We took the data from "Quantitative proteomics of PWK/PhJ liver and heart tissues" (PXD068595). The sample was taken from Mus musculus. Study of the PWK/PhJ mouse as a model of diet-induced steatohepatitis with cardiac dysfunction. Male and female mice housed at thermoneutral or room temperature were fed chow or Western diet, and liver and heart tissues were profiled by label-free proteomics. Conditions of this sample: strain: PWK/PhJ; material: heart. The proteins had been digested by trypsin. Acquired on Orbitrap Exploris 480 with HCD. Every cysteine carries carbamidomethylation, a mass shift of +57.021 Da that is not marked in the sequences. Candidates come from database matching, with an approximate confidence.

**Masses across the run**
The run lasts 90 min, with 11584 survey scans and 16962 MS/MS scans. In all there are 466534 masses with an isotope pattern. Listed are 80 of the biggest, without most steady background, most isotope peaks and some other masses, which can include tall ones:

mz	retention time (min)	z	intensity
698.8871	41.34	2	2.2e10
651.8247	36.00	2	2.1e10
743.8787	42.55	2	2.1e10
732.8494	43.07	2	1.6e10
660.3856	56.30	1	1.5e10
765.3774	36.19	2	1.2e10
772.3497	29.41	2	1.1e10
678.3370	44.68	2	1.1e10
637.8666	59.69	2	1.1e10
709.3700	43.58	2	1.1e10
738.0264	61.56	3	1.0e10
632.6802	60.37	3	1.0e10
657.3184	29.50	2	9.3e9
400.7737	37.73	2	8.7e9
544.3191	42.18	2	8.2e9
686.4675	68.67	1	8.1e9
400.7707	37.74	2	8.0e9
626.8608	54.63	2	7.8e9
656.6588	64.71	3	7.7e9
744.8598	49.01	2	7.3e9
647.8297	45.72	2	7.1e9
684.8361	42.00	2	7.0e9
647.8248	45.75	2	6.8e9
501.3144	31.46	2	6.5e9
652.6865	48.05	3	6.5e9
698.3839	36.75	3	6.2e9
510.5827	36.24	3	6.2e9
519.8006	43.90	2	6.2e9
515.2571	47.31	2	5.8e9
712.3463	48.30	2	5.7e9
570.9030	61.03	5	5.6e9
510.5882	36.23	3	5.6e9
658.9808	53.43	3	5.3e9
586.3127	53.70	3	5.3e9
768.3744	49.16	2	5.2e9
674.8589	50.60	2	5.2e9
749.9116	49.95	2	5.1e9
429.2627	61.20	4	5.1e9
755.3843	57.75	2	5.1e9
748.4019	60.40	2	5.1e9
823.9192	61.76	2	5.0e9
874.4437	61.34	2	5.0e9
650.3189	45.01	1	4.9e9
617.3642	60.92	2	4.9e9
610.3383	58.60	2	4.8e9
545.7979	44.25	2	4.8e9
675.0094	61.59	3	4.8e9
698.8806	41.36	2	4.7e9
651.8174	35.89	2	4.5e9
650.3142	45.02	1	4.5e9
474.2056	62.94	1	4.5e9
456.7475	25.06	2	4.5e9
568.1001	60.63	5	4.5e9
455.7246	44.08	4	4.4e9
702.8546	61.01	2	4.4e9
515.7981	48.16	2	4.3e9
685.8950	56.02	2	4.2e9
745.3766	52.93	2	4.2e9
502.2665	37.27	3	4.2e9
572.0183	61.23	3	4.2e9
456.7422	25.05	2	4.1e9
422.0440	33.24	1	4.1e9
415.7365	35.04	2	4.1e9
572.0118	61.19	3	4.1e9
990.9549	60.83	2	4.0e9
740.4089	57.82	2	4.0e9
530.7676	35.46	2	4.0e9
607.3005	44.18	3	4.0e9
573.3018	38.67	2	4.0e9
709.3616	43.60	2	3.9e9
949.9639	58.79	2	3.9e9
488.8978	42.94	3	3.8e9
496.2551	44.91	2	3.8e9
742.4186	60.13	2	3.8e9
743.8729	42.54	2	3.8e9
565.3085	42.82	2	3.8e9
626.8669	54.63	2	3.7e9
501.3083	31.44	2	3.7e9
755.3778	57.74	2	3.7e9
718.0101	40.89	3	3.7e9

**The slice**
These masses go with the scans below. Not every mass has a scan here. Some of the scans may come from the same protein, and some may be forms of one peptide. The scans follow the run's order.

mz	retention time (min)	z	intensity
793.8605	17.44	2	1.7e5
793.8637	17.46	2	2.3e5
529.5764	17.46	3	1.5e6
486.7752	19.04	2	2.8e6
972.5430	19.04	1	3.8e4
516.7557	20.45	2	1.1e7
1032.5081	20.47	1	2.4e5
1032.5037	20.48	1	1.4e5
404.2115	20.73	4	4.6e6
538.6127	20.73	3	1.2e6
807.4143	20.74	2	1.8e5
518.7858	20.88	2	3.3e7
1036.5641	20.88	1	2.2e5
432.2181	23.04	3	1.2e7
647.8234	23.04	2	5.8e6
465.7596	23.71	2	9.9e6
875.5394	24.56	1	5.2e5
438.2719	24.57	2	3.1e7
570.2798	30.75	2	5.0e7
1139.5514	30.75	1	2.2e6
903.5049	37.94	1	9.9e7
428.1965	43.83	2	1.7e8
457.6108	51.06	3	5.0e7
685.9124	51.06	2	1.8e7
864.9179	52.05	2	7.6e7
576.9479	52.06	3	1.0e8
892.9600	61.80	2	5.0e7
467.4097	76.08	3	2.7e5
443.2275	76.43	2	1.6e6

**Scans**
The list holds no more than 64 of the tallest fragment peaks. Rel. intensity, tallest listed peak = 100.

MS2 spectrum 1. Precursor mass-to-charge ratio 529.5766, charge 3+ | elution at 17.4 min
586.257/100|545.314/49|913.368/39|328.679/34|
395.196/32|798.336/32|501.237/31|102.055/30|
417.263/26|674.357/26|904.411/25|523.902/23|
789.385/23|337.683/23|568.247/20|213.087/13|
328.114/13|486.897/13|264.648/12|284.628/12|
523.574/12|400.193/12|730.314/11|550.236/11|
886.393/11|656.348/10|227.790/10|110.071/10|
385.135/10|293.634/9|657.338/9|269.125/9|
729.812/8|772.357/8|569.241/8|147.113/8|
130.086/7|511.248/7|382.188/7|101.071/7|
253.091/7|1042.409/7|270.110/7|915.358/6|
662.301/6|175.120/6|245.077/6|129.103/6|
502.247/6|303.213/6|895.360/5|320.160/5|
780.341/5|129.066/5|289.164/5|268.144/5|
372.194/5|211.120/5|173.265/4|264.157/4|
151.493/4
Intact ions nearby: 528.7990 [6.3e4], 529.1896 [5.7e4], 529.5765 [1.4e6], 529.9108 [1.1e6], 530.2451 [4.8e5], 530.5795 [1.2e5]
ID: ERNEGPDDEQNRK (near certain, 99%)
Protein: Palmdelphin (Palmd, Q9JHU2)
Annotation:
586.257/100 b5|545.314/49 y4|913.368/39 b8|328.679/34 y5-H2O++|
395.196/32 y6++|798.336/32 b7|501.237/31 y8++|102.055/30 a1|
417.263/26 y3|674.357/26 y5|904.411/25 y7|523.902/23 p-NH3+++|
789.385/23 y6|337.683/23 y5++|568.247/20 b5-H2O|213.087/13 int(PD)|
328.114/13 int(PDD)|486.897/13 unassigned|264.648/12 y4-NH3++|284.628/12 b5-H2O++|
523.574/12 p-H2O+++|400.193/12 b3|730.314/11 unassigned|550.236/11 unassigned|
886.393/11 y7-H2O|656.348/10 y5-H2O|227.790/10 unassigned|110.071/10 unassigned|
385.135/10 int(GPDD)|293.634/9 b5++|657.338/9 y5-NH3|269.125/9 b2-NH3|
729.812/8 unassigned|772.357/8 y6-NH3|569.241/8 unassigned|147.113/8 y1|
130.086/7 y1-NH3|511.248/7 unassigned|382.188/7 b3-H2O|101.071/7 immonium Q|
253.091/7 unassigned|1042.409/7 b9|270.110/7 int(GPD)|915.358/6 unassigned|
662.301/6 unassigned|175.120/6 unassigned|245.077/6 int(DE)|129.103/6 y1-H2O|
502.247/6 unassigned|303.213/6 y2|895.360/5 b8-H2O|320.160/5 unassigned|
780.341/5 unassigned|129.066/5 unassigned|289.164/5 unassigned|268.144/5 b2-H2O|
372.194/5 a3|211.120/5 unassigned|173.265/4 unassigned|264.157/4 unassigned|
151.493/4 unassigned

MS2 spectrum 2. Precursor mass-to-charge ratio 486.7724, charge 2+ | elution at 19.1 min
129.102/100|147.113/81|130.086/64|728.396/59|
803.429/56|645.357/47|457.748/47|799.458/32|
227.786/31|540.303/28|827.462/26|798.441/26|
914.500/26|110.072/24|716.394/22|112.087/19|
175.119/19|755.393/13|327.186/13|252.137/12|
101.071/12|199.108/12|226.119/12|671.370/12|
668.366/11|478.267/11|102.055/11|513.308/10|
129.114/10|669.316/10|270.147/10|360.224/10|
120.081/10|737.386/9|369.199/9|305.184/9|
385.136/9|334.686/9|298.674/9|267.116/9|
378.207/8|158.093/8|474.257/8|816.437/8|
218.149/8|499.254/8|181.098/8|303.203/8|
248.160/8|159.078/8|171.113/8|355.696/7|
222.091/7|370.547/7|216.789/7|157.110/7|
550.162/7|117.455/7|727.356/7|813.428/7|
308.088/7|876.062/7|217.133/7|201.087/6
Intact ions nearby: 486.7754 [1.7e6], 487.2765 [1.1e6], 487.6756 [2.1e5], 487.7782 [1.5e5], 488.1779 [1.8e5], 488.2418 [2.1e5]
ID: RHFVQSAK (near certain, 98%)
Protein: Talin 2 (Tln2, A0A1L1SQ51)
Annotation:
129.102/100 y1-H2O|147.113/81 y1|130.086/64 y1-NH3|728.396/59 unassigned|
803.429/56 unassigned|645.357/47 unassigned|457.748/47 unassigned|799.458/32 unassigned|
227.786/31 unassigned|540.303/28 b4|827.462/26 unassigned|798.441/26 y7-H2O|
914.500/26 unassigned|110.072/24 immonium H|716.394/22 unassigned|112.087/19 immonium R-NH3|
175.119/19 unassigned|755.393/13 b6|327.186/13 unassigned|252.137/12 unassigned|
101.071/12 immonium Q|199.108/12 unassigned|226.119/12 unassigned|671.370/12 unassigned|
668.366/11 b5|478.267/11 p-NH3++|102.055/11 unassigned|513.308/10 unassigned|
129.114/10 a1|669.316/10 unassigned|270.147/10 unassigned|360.224/10 unassigned|
120.081/10 immonium F|737.386/9 b6-H2O|369.199/9 b6-H2O++|305.184/9 y3|
385.136/9 unassigned|334.686/9 b5++|298.674/9 unassigned|267.116/9 unassigned|
378.207/8 b6++|158.093/8 unassigned|474.257/8 unassigned|816.437/8 y7|
218.149/8 y2|499.254/8 unassigned|181.098/8 unassigned|303.203/8 unassigned|
248.160/8 unassigned|159.078/8 unassigned|171.113/8 unassigned|355.696/7 unassigned|
222.091/7 unassigned|370.547/7 unassigned|216.789/7 unassigned|157.110/7 unassigned|
550.162/7 unassigned|117.455/7 unassigned|727.356/7 unassigned|813.428/7 unassigned|
308.088/7 unassigned|876.062/7 unassigned|217.133/7 unassigned|201.087/6 unassigned

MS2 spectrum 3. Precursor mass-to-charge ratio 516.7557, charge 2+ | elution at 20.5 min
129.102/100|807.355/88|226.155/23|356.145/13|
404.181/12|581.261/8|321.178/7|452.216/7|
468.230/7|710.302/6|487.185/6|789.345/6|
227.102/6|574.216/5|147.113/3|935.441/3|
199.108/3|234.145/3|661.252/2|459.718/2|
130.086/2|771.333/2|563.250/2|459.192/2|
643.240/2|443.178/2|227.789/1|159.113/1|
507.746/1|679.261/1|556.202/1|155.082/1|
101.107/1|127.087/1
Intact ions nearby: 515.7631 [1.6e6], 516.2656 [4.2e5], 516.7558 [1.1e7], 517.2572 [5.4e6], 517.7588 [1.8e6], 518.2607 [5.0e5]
ID: PKPEEMSSK (near certain, 99%)
Protein: Myosin light chain 4 (Myl4, P09541)
Annotation:
129.102/100 y1-H2O|807.355/88 y7|226.155/23 b2|356.145/13 int(PEE)|
404.181/12 y7++|581.261/8 y5|321.178/7 y3|452.216/7 y4|
468.230/7 y8++|710.302/6 y6|487.185/6 int(PEEM)|789.345/6 y7-H2O|
227.102/6 int(PE)|574.216/5 int(PEEMS)|147.113/3 y1|935.441/3 y8|
199.108/3 int(PE-CO)|234.145/3 y2|661.252/2 int(PEEMSS)|459.718/2 y8-NH3++|
130.086/2 y1-NH3|771.333/2 unassigned|563.250/2 y5-H2O|459.192/2 unassigned|
643.240/2 unassigned|443.178/2 unassigned|227.789/1 unassigned|159.113/1 unassigned|
507.746/1 p-H2O++|679.261/1 unassigned|556.202/1 unassigned|155.082/1 unassigned|
101.107/1 immonium K|127.087/1 unassigned

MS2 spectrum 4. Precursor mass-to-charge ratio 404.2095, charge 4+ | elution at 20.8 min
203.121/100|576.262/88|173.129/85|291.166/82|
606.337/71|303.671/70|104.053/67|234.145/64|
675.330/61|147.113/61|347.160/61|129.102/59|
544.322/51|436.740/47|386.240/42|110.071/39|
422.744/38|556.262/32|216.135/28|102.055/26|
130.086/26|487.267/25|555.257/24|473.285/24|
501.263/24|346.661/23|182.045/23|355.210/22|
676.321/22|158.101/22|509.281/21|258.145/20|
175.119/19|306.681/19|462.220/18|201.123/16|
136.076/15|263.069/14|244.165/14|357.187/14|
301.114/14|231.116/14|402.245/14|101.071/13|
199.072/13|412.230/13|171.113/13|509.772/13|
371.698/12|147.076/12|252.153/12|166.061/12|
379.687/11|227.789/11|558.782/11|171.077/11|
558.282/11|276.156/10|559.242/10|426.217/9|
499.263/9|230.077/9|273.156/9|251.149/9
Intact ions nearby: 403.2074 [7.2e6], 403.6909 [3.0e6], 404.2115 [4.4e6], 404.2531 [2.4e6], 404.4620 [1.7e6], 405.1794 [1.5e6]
ID: RAEVRPYENTNHK (near certain, 99%)
Protein: Palmdelphin (Palmd, Q9JHU2)
Annotation:
203.121/100 unassigned|576.262/88 unassigned|173.129/85 unassigned|291.166/82 unassigned|
606.337/71 unassigned|303.671/70 unassigned|104.053/67 unassigned|234.145/64 unassigned|
675.330/61 unassigned|147.113/61 y1|347.160/61 unassigned|129.102/59 y1-H2O|
544.322/51 unassigned|436.740/47 b7++|386.240/42 unassigned|110.071/39 immonium H|
422.744/38 unassigned|556.262/32 unassigned|216.135/28 unassigned|102.055/26 immonium E|
130.086/26 y1-NH3|487.267/25 unassigned|555.257/24 unassigned|473.285/24 unassigned|
501.263/24 b8++|346.661/23 unassigned|182.045/23 unassigned|355.210/22 b6++|
676.321/22 unassigned|158.101/22 unassigned|509.281/21 unassigned|258.145/20 unassigned|
175.119/19 unassigned|306.681/19 b5++|462.220/18 unassigned|201.123/16 unassigned|
136.076/15 immonium Y|263.069/14 unassigned|244.165/14 unassigned|357.187/14 b3|
301.114/14 unassigned|231.116/14 unassigned|402.245/14 unassigned|101.071/13 unassigned|
199.072/13 unassigned|412.230/13 unassigned|171.113/13 unassigned|509.772/13 unassigned|
371.698/12 unassigned|147.076/12 unassigned|252.153/12 unassigned|166.061/12 unassigned|
379.687/11 unassigned|227.789/11 unassigned|558.782/11 b9++ isotope|171.077/11 unassigned|
558.282/11 b9++|276.156/10 unassigned|559.242/10 unassigned|426.217/9 unassigned|
499.263/9 y4|230.077/9 unassigned|273.156/9 unassigned|251.149/9 unassigned

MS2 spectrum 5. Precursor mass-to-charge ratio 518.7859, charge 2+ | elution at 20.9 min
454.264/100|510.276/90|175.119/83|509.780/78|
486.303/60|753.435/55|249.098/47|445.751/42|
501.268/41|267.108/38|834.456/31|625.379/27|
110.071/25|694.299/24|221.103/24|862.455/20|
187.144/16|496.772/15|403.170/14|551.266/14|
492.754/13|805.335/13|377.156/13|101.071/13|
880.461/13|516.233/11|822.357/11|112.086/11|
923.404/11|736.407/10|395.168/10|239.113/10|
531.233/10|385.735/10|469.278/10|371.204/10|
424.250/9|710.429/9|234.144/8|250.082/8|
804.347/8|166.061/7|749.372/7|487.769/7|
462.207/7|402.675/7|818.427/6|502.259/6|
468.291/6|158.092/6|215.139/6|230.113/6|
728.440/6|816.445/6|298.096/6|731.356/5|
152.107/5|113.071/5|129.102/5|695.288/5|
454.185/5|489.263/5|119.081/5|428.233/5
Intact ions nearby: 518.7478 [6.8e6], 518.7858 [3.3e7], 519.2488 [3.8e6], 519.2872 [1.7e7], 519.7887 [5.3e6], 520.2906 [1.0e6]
ID: EHQRPTLR (near certain, 99%)
Protein: Calsequestrin-2 (Casq2, O09161)
Annotation:
454.264/100 y7++|510.276/90 p-NH3++|175.119/83 y1|509.780/78 p-H2O++|
486.303/60 y4|753.435/55 y6-NH3|249.098/47 b2-H2O|445.751/42 y7-NH3++|
501.268/41 unassigned|267.108/38 b2|834.456/31 a7|625.379/27 y5-NH3|
110.071/25 immonium H|694.299/24 unassigned|221.103/24 unassigned|862.455/20 b7|
187.144/16 int(TL-CO)|496.772/15 unassigned|403.170/14 unassigned|551.266/14 b4|
492.754/13 unassigned|805.335/13 unassigned|377.156/13 b3-H2O|101.071/13 immonium Q|
880.461/13 unassigned|516.233/11 unassigned|822.357/11 unassigned|112.086/11 immonium R-NH3|
923.404/11 unassigned|736.407/10 unassigned|395.168/10 b3|239.113/10 a2|
531.233/10 unassigned|385.735/10 y6++|469.278/10 y4-NH3|371.204/10 unassigned|
424.250/9 unassigned|710.429/9 unassigned|234.144/8 unassigned|250.082/8 unassigned|
804.347/8 unassigned|166.061/7 unassigned|749.372/7 b6|487.769/7 unassigned|
462.207/7 unassigned|402.675/7 unassigned|818.427/6 unassigned|502.259/6 unassigned|
468.291/6 y4-H2O|158.092/6 y1-NH3|215.139/6 int(TL)|230.113/6 unassigned|
728.440/6 unassigned|816.445/6 unassigned|298.096/6 unassigned|731.356/5 b6-H2O|
152.107/5 unassigned|113.071/5 unassigned|129.102/5 unassigned|695.288/5 unassigned|
454.185/5 unassigned|489.263/5 unassigned|119.081/5 unassigned|428.233/5 unassigned

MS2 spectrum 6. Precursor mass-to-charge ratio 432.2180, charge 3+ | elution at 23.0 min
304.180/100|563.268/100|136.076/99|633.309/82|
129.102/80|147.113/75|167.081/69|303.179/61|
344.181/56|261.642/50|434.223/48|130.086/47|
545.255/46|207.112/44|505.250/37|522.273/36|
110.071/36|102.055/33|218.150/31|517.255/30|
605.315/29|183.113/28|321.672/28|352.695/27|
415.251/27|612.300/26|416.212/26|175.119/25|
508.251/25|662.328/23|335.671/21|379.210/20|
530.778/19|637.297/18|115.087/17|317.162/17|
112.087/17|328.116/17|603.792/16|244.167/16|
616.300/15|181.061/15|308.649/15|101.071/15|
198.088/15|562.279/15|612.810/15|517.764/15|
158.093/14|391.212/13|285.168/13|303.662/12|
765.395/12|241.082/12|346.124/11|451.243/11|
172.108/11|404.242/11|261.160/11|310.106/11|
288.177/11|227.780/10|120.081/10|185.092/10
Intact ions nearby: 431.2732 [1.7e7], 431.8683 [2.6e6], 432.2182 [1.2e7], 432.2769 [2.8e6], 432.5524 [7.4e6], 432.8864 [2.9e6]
ID: AYRNQVEESAK (near certain, 99%)
Protein: Sarcolemmal membrane-associated protein (Slmap, Q3URD3)
Annotation:
304.180/100 unassigned|563.268/100 y5|136.076/99 immonium Y|633.309/82 b5|
129.102/80 y1-H2O|147.113/75 y1|167.081/69 unassigned|303.179/61 unassigned|
344.181/56 unassigned|261.642/50 unassigned|434.223/48 y4|130.086/47 y1-NH3|
545.255/46 y5-H2O|207.112/44 a2|505.250/37 b4|522.273/36 unassigned|
110.071/36 unassigned|102.055/33 immonium E|218.150/31 y2|517.255/30 unassigned|
605.315/29 a5|183.113/28 unassigned|321.672/28 unassigned|352.695/27 unassigned|
415.251/27 unassigned|612.300/26 y10++|416.212/26 y4-H2O|175.119/25 unassigned|
508.251/25 unassigned|662.328/23 y6|335.671/21 unassigned|379.210/20 unassigned|
530.778/19 y9++|637.297/18 unassigned|115.087/17 unassigned|317.162/17 b5++|
112.087/17 immonium R-NH3|328.116/17 int(EES-H2O)|603.792/16 y10-NH3++|244.167/16 unassigned|
616.300/15 unassigned|181.061/15 unassigned|308.649/15 b5-NH3++|101.071/15 immonium Q|
198.088/15 unassigned|562.279/15 unassigned|612.810/15 unassigned|517.764/15 unassigned|
158.093/14 unassigned|391.212/13 b3|285.168/13 unassigned|303.662/12 unassigned|
765.395/12 unassigned|241.082/12 unassigned|346.124/11 int(EES)|451.243/11 unassigned|
172.108/11 unassigned|404.242/11 unassigned|261.160/11 unassigned|310.106/11 unassigned|
288.177/11 unassigned|227.780/10 unassigned|120.081/10 unassigned|185.092/10 unassigned

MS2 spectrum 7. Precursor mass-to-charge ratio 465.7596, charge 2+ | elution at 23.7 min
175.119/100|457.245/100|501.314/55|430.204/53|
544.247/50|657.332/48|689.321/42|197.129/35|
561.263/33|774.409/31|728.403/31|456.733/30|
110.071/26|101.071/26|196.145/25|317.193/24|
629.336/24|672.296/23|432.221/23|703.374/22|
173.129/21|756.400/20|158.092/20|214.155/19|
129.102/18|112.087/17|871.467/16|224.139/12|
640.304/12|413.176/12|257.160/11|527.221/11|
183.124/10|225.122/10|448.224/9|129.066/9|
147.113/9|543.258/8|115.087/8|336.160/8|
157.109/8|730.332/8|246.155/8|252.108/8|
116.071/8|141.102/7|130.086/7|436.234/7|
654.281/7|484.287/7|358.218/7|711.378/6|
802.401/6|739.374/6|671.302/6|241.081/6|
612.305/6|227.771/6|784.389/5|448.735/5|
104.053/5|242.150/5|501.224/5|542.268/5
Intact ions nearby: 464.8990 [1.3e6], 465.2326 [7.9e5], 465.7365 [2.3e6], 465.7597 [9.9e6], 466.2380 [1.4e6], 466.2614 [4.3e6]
ID: RASDNLVR (near certain, 99%)
Protein: Talin 2 (Tln2, A0A1L1SQ51)
Annotation:
175.119/100 y1|457.245/100 p-NH3++|501.314/55 y4|430.204/53 b4|
544.247/50 b5|657.332/48 b6|689.321/42 unassigned|197.129/35 unassigned|
561.263/33 unassigned|774.409/31 y7|728.403/31 a7|456.733/30 unassigned|
110.071/26 unassigned|101.071/26 unassigned|196.145/25 unassigned|317.193/24 unassigned|
629.336/24 a6|672.296/23 unassigned|432.221/23 unassigned|703.374/22 y6|
173.129/21 unassigned|756.400/20 b7|158.092/20 y1-NH3|214.155/19 unassigned|
129.102/18 unassigned|112.087/17 immonium R-NH3|871.467/16 unassigned|224.139/12 unassigned|
640.304/12 b6-NH3|413.176/12 b4-NH3|257.160/11 y2-NH3|527.221/11 b5-NH3|
183.124/10 unassigned|225.122/10 unassigned|448.224/9 unassigned|129.066/9 unassigned|
147.113/9 unassigned|543.258/8 unassigned|115.087/8 unassigned|336.160/8 unassigned|
157.109/8 y1-H2O|730.332/8 unassigned|246.155/8 unassigned|252.108/8 unassigned|
116.071/8 unassigned|141.102/7 unassigned|130.086/7 unassigned|436.234/7 unassigned|
654.281/7 unassigned|484.287/7 y4-NH3|358.218/7 unassigned|711.378/6 unassigned|
802.401/6 unassigned|739.374/6 b7-NH3|671.302/6 unassigned|241.081/6 unassigned|
612.305/6 unassigned|227.771/6 unassigned|784.389/5 unassigned|448.735/5 unassigned|
104.053/5 unassigned|242.150/5 unassigned|501.224/5 unassigned|542.268/5 unassigned
Looks chimeric with: QLQEDAAR (2+), giving 242.150: b2; 246.155: y2; 317.193: y3; 432.221: y4; 561.263: y5; 689.321: y6; 802.401: y7

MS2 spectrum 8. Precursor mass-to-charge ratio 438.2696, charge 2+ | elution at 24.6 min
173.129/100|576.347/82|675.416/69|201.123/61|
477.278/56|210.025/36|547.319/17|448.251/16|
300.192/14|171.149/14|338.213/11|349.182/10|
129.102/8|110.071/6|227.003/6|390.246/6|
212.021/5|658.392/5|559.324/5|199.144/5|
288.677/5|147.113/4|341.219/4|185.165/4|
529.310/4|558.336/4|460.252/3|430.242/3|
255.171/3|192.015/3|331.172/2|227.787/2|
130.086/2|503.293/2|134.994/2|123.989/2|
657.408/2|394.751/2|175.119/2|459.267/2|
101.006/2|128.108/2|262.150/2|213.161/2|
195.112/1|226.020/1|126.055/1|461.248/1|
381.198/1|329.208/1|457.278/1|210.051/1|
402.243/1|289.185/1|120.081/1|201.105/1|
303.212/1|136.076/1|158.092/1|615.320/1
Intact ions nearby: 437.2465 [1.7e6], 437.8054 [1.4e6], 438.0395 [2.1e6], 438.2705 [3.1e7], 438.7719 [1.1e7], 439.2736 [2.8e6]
ID: SLVVSSRK (near certain, 99%)
Protein: Coenzyme Q-binding protein COQ10 homolog B, mitochondrial (Coq10a, E9Q3H6)
Annotation:
173.129/100 a2|576.347/82 y5|675.416/69 y6|201.123/61 b2|
477.278/56 y4|210.025/36 unassigned|547.319/17 unassigned|448.251/16 unassigned|
300.192/14 b3|171.149/14 int(VV-CO)|338.213/11 y6++|349.182/10 unassigned|
129.102/8 y1-H2O|110.071/6 unassigned|227.003/6 unassigned|390.246/6 y3|
212.021/5 unassigned|658.392/5 y6-NH3|559.324/5 y5-NH3|199.144/5 int(VV)|
288.677/5 y5++|147.113/4 y1|341.219/4 unassigned|185.165/4 int(LV-CO)|
529.310/4 unassigned|558.336/4 y5-H2O|460.252/3 y4-NH3|430.242/3 int(VSSR)|
255.171/3 unassigned|192.015/3 unassigned|331.172/2 int(SSR)|227.787/2 unassigned|
130.086/2 y1-NH3|503.293/2 unassigned|134.994/2 unassigned|123.989/2 unassigned|
657.408/2 y6-H2O|394.751/2 y7++|175.119/2 unassigned|459.267/2 y4-H2O|
101.006/2 unassigned|128.108/2 unassigned|262.150/2 unassigned|213.161/2 int(LV)|
195.112/1 unassigned|226.020/1 unassigned|126.055/1 unassigned|461.248/1 unassigned|
381.198/1 unassigned|329.208/1 y6-H2O++|457.278/1 unassigned|210.051/1 unassigned|
402.243/1 unassigned|289.185/1 unassigned|120.081/1 unassigned|201.105/1 unassigned|
303.212/1 y2|136.076/1 unassigned|158.092/1 unassigned|615.320/1 unassigned

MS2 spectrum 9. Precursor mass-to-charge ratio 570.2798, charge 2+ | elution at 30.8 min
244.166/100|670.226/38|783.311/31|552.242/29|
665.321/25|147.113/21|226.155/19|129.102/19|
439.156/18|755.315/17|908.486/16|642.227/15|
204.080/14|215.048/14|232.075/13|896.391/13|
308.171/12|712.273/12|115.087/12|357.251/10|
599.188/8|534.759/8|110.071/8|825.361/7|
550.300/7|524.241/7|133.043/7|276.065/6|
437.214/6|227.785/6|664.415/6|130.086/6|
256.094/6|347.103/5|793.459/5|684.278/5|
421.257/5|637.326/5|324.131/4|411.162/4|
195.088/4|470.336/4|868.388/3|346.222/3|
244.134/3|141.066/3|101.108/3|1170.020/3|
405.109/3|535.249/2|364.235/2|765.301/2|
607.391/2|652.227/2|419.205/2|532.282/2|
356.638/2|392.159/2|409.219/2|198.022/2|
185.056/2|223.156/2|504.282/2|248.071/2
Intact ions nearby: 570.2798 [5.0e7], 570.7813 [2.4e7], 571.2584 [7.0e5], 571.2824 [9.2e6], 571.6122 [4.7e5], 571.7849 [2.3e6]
ID: ACDEGHIIPK (near certain, 99%)
Protein: Isovaleryl-CoA dehydrogenase, mitochondrial (Ivd, Q9JHI5)
Annotation:
244.166/100 y2|670.226/38 b6|783.311/31 b7|552.242/29 unassigned|
665.321/25 unassigned|147.113/21 y1|226.155/19 y2-H2O|129.102/19 y1-H2O|
439.156/18 int(DEGH)|755.315/17 a7|908.486/16 y8|642.227/15 a6|
204.080/14 a2|215.048/14 unassigned|232.075/13 b2|896.391/13 b8|
308.171/12 int(GHI)|712.273/12 unassigned|115.087/12 unassigned|357.251/10 y3|
599.188/8 unassigned|534.759/8 y9++|110.071/8 immonium H|825.361/7 unassigned|
550.300/7 unassigned|524.241/7 unassigned|133.043/7 immonium C(cam)|276.065/6 int(CD)|
437.214/6 int(EGHI)|227.785/6 unassigned|664.415/6 y6|130.086/6 y1-NH3|
256.094/6 unassigned|347.103/5 b3|793.459/5 y7|684.278/5 unassigned|
421.257/5 int(GHII)|637.326/5 unassigned|324.131/4 int(EGH)|411.162/4 unassigned|
195.088/4 int(GH)|470.336/4 y4|868.388/3 unassigned|346.222/3 unassigned|
244.134/3 unassigned|141.066/3 unassigned|101.108/3 immonium K|1170.020/3 unassigned|
405.109/3 int(CDE)|535.249/2 unassigned|364.235/2 int(HII)|765.301/2 b7-H2O|
607.391/2 y5|652.227/2 unassigned|419.205/2 unassigned|532.282/2 unassigned|
356.638/2 unassigned|392.159/2 b7++|409.219/2 unassigned|198.022/2 unassigned|
185.056/2 unassigned|223.156/2 unassigned|504.282/2 unassigned|248.071/2 int(CD-CO)

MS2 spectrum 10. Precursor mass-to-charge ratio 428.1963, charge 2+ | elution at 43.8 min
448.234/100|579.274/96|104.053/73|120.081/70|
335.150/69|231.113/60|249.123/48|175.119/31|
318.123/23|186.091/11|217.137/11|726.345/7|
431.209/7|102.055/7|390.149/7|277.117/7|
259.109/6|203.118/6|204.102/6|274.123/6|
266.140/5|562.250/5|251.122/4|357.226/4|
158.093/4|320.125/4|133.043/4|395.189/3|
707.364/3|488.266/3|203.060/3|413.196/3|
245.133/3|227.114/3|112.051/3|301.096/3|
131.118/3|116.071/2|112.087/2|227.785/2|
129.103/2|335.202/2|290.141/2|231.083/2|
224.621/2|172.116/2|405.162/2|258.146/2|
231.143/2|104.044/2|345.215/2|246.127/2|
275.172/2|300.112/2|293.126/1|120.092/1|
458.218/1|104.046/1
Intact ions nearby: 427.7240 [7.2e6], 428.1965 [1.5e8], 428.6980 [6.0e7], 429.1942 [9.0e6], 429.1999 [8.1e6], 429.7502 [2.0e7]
ID: unidentified

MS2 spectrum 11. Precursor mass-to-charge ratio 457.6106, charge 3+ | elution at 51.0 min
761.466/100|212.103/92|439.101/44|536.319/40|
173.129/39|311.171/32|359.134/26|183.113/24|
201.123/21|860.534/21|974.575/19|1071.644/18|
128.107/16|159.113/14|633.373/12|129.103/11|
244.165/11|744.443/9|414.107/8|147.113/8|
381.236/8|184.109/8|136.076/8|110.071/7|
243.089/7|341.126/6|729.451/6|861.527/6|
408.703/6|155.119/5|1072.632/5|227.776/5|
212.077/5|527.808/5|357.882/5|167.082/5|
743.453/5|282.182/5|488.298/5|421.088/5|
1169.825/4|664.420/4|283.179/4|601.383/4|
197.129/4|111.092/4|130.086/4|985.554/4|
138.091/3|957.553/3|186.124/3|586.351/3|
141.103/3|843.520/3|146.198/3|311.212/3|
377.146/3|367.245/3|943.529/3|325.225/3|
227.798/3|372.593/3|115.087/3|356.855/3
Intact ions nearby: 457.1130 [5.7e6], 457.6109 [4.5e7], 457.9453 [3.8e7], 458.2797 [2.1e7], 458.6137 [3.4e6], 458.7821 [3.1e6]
ID: VTVPNVPIRFTK (near certain, 99%)
Protein: Adiponectin (Adipoq, Q60994)
Annotation:
761.466/100 y6|212.103/92 int(PN)|439.101/44 unassigned|536.319/40 y9++|
173.129/39 a2|311.171/32 int(VPN)|359.134/26 unassigned|183.113/24 b2-H2O|
201.123/21 b2|860.534/21 y7|974.575/19 y8|1071.644/18 unassigned|
128.107/16 unassigned|159.113/14 unassigned|633.373/12 unassigned|129.103/11 y1-H2O|
244.165/11 unassigned|744.443/9 y6-NH3|414.107/8 unassigned|147.113/8 y1|
381.236/8 y6++|184.109/8 int(PN-CO)|136.076/8 unassigned|110.071/7 unassigned|
243.089/7 unassigned|341.126/6 unassigned|729.451/6 unassigned|861.527/6 unassigned|
408.703/6 unassigned|155.119/5 unassigned|1072.632/5 unassigned|227.776/5 unassigned|
212.077/5 unassigned|527.808/5 y9-NH3++|357.882/5 y9+++|167.082/5 unassigned|
743.453/5 y6-H2O|282.182/5 b3-H2O|488.298/5 unassigned|421.088/5 unassigned|
1169.825/4 unassigned|664.420/4 unassigned|283.179/4 unassigned|601.383/4 unassigned|
197.129/4 int(VP)|111.092/4 unassigned|130.086/4 y1-NH3|985.554/4 unassigned|
138.091/3 unassigned|957.553/3 y8-NH3|186.124/3 unassigned|586.351/3 unassigned|
141.103/3 unassigned|843.520/3 unassigned|146.198/3 unassigned|311.212/3 unassigned|
377.146/3 unassigned|367.245/3 int(PIR)|943.529/3 unassigned|325.225/3 unassigned|
227.798/3 unassigned|372.593/3 unassigned|115.087/3 unassigned|356.855/3 unassigned

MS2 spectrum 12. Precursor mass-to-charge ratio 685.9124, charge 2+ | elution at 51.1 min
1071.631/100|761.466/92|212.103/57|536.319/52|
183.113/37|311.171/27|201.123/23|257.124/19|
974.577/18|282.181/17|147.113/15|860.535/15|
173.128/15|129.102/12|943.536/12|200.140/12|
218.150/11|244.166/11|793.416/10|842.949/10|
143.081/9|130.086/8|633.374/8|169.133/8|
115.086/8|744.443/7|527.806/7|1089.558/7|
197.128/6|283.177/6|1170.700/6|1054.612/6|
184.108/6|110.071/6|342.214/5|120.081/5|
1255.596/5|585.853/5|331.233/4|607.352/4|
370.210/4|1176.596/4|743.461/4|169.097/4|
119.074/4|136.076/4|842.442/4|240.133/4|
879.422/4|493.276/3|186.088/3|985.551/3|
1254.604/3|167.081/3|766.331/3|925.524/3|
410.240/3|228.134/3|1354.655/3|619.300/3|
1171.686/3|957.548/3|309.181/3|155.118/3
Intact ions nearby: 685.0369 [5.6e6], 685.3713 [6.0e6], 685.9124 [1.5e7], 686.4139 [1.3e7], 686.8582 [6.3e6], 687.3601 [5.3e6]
The same neutral mass as scan 11, in a different charge state and at about the same time. The peaks in common include scan 11's b2, y1, y6, y7, y8 and y9++.
ID: VTVPNVPIRFTK (near certain, 99%)
Protein: Adiponectin (Adipoq, Q60994)
Annotation:
1071.631/100 y9|761.466/92 y6|212.103/57 int(PN)|536.319/52 y9++|
183.113/37 b2-H2O|311.171/27 int(VPN)|201.123/23 b2|257.124/19 unassigned|
974.577/18 y8|282.181/17 b3-H2O|147.113/15 y1|860.535/15 y7|
173.128/15 a2|129.102/12 y1-H2O|943.536/12 unassigned|200.140/12 unassigned|
218.150/11 unassigned|244.166/11 unassigned|793.416/10 unassigned|842.949/10 unassigned|
143.081/9 unassigned|130.086/8 y1-NH3|633.374/8 unassigned|169.133/8 int(VP-CO)|
115.086/8 unassigned|744.443/7 y6-NH3|527.806/7 y9-NH3++|1089.558/7 unassigned|
197.128/6 int(VP)|283.177/6 unassigned|1170.700/6 y10|1054.612/6 y9-NH3|
184.108/6 int(PN-CO)|110.071/6 unassigned|342.214/5 unassigned|120.081/5 immonium F|
1255.596/5 unassigned|585.853/5 y10++|331.233/4 unassigned|607.352/4 unassigned|
370.210/4 unassigned|1176.596/4 unassigned|743.461/4 y6-H2O|169.097/4 unassigned|
119.074/4 unassigned|136.076/4 unassigned|842.442/4 unassigned|240.133/4 unassigned|
879.422/4 unassigned|493.276/3 b5-H2O|186.088/3 unassigned|985.551/3 unassigned|
1254.604/3 unassigned|167.081/3 unassigned|766.331/3 unassigned|925.524/3 unassigned|
410.240/3 int(VPNV)|228.134/3 unassigned|1354.655/3 unassigned|619.300/3 unassigned|
1171.686/3 unassigned|957.548/3 y8-NH3|309.181/3 unassigned|155.118/3 unassigned

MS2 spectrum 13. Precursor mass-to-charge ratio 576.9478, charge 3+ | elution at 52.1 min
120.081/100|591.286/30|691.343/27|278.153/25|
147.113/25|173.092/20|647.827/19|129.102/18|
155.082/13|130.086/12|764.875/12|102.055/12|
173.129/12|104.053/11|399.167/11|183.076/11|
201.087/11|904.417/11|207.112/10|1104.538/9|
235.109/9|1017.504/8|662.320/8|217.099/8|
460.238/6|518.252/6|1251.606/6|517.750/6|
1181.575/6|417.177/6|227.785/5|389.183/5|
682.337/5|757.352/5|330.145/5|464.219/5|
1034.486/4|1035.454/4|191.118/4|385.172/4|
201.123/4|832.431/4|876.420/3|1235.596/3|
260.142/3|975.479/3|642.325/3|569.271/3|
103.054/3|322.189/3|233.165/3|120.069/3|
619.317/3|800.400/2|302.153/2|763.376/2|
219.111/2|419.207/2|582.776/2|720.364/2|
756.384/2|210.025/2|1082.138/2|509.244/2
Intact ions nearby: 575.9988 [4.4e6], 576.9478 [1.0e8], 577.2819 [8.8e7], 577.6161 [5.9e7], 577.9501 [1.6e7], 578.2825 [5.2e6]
ID: EAFSLFDRTPTGEMK (near certain, 99%)
Protein: Myosin light chain 4 (Myl4, P09541)
Annotation:
120.081/100 immonium F|591.286/30 y10++|691.343/27 y12++|278.153/25 y2|
147.113/25 y1|173.092/20 a2|647.827/19 y11++|129.102/18 y1-H2O|
155.082/13 unassigned|130.086/12 y1-NH3|764.875/12 y13++|102.055/12 a1|
173.129/12 int(SL-CO)|104.053/11 immonium M|399.167/11 unassigned|183.076/11 b2-H2O|
201.087/11 b2|904.417/11 unassigned|207.112/10 int(FS-CO)|1104.538/9 unassigned|
235.109/9 int(FS)|1017.504/8 unassigned|662.320/8 y6|217.099/8 int(FS-H2O)|
460.238/6 y8++|518.252/6 y9++ isotope|1251.606/6 unassigned|517.750/6 y9++|
1181.575/6 y10|417.177/6 b4-H2O|227.785/5 unassigned|389.183/5 y3-H2O|
682.337/5 y12-H2O++|757.352/5 unassigned|330.145/5 b3-H2O|464.219/5 y4|
1034.486/4 y9|1035.454/4 unassigned|191.118/4 int(AF-CO)|385.172/4 int(PTGE)|
201.123/4 int(SL)|832.431/4 unassigned|876.420/3 unassigned|1235.596/3 unassigned|
260.142/3 y2-H2O|975.479/3 unassigned|642.325/3 unassigned|569.271/3 unassigned|
103.054/3 unassigned|322.189/3 unassigned|233.165/3 unassigned|120.069/3 unassigned|
619.317/3 unassigned|800.400/2 y14++|302.153/2 unassigned|763.376/2 y7|
219.111/2 int(AF)|419.207/2 int(FDR)|582.776/2 y10-NH3++|720.364/2 unassigned|
756.384/2 unassigned|210.025/2 unassigned|1082.138/2 unassigned|509.244/2 y9-NH3++

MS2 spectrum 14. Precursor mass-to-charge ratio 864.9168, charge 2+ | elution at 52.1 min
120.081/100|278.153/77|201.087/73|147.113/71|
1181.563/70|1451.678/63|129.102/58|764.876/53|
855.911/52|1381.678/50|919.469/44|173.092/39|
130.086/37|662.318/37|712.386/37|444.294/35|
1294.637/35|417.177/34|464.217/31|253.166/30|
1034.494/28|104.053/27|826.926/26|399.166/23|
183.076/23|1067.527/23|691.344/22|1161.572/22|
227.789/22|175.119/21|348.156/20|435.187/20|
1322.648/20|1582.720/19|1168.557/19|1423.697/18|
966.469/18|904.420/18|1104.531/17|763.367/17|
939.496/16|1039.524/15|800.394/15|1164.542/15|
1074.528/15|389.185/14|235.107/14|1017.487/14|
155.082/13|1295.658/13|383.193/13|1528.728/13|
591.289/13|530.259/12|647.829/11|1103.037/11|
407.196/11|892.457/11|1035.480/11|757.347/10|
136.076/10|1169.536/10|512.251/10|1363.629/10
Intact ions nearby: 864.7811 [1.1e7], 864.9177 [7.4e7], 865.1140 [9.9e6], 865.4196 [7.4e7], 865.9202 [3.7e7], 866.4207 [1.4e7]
The same neutral mass as scan 13, in a different charge state and at about the same time. The peaks in common include that scan's y7, y9, y10, y10++, y11++, y12++, y13++ and y14++.
ID: EAFSLFDRTPTGEMK (near certain, 99%)
Protein: Myosin light chain 4 (Myl4, P09541)
Annotation:
120.081/100 immonium F|278.153/77 y2|201.087/73 b2|147.113/71 y1|
1181.563/70 y10|1451.678/63 b13|129.102/58 y1-H2O|764.876/53 y13++|
855.911/52 p-H2O++|1381.678/50 y12|919.469/44 y8|173.092/39 a2|
130.086/37 y1-NH3|662.318/37 y6|712.386/37 unassigned|444.294/35 unassigned|
1294.637/35 y11|417.177/34 b4-H2O|464.217/31 y4|253.166/30 unassigned|
1034.494/28 y9|104.053/27 immonium M|826.926/26 unassigned|399.166/23 unassigned|
183.076/23 b2-H2O|1067.527/23 unassigned|691.344/22 y12++|1161.572/22 unassigned|
227.789/22 unassigned|175.119/21 unassigned|348.156/20 b3|435.187/20 b4|
1322.648/20 b12|1582.720/19 b14|1168.557/19 unassigned|1423.697/18 unassigned|
966.469/18 b8|904.420/18 unassigned|1104.531/17 unassigned|763.367/17 y7|
939.496/16 unassigned|1039.524/15 unassigned|800.394/15 y14++|1164.542/15 y10-NH3|
1074.528/15 unassigned|389.185/14 y3-H2O|235.107/14 int(FS)|1017.487/14 unassigned|
155.082/13 unassigned|1295.658/13 unassigned|383.193/13 unassigned|1528.728/13 unassigned|
591.289/13 y10++|530.259/12 b5-H2O|647.829/11 y11++|1103.037/11 unassigned|
407.196/11 y3|892.457/11 unassigned|1035.480/11 unassigned|757.347/10 unassigned|
136.076/10 unassigned|1169.536/10 unassigned|512.251/10 unassigned|1363.629/10 unassigned

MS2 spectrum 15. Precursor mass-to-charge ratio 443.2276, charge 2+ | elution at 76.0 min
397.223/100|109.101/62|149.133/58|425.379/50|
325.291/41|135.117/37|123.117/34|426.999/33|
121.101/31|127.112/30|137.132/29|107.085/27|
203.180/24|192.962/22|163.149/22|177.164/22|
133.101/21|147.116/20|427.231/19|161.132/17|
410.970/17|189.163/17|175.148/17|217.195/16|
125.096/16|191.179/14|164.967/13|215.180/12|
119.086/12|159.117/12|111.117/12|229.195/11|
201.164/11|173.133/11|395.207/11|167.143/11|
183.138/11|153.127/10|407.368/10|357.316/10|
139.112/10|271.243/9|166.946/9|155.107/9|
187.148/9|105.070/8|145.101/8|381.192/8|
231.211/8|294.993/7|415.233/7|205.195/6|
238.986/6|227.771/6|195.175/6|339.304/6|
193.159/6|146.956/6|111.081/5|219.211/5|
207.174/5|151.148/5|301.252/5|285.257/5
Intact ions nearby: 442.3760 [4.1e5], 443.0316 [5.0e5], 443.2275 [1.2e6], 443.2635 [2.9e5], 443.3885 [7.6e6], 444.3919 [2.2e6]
ID: not identified

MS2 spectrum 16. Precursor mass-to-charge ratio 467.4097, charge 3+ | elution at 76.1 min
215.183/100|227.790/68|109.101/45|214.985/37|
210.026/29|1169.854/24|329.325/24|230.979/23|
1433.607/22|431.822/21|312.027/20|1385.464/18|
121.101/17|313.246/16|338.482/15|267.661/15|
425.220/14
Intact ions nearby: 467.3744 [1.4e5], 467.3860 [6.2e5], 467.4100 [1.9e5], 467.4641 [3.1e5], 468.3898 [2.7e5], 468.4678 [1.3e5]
ID: no confident match

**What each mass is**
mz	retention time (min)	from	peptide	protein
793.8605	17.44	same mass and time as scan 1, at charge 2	ERNEGPDDEQNRK	Palmd
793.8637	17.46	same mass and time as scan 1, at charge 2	ERNEGPDDEQNRK	Palmd
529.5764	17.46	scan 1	ERNEGPDDEQNRK	Palmd
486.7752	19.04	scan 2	RHFVQSAK	Tln2
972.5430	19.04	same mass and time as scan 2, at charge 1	RHFVQSAK	Tln2
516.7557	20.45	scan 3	PKPEEMSSK	Myl4
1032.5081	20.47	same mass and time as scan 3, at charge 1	PKPEEMSSK	Myl4
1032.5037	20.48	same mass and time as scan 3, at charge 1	PKPEEMSSK	Myl4
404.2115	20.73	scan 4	RAEVRPYENTNHK	Palmd
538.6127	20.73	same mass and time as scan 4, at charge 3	RAEVRPYENTNHK	Palmd
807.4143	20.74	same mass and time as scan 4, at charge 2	RAEVRPYENTNHK	Palmd
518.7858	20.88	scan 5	EHQRPTLR	Casq2
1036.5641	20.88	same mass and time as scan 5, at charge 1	EHQRPTLR	Casq2
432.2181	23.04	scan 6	AYRNQVEESAK	Slmap
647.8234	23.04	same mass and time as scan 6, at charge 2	AYRNQVEESAK	Slmap
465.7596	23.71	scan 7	RASDNLVR	Tln2
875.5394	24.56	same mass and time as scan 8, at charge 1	SLVVSSRK	Coq10a
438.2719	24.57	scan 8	SLVVSSRK	Coq10a
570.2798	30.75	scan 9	ACDEGHIIPK	Ivd
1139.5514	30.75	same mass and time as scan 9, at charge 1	ACDEGHIIPK	Ivd
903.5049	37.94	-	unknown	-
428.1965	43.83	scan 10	unknown	-
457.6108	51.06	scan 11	VTVPNVPIRFTK	Adipoq
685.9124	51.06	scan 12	VTVPNVPIRFTK	Adipoq
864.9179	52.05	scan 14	EAFSLFDRTPTGEMK	Myl4
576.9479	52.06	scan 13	EAFSLFDRTPTGEMK	Myl4
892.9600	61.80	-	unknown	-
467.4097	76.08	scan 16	unknown	-
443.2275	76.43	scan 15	unknown	-

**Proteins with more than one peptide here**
- Scans 1 and 4: 2 peptides of Palmdelphin (Palmd, Q9JHU2). These scans cover residues 158-170 and 485-497 of its 551 residues.
- Scans 2 and 7: 2 peptides of Talin 2 (Tln2, A0A1L1SQ51). These scans cover residues 1527-1534 and 2468-2475 of its 2544 residues.
- Scans 3, 13 and 14: 2 peptides of Myosin light chain 4 (Myl4, P09541). These scans cover residues 54-68 and 97-105 of its 193 residues.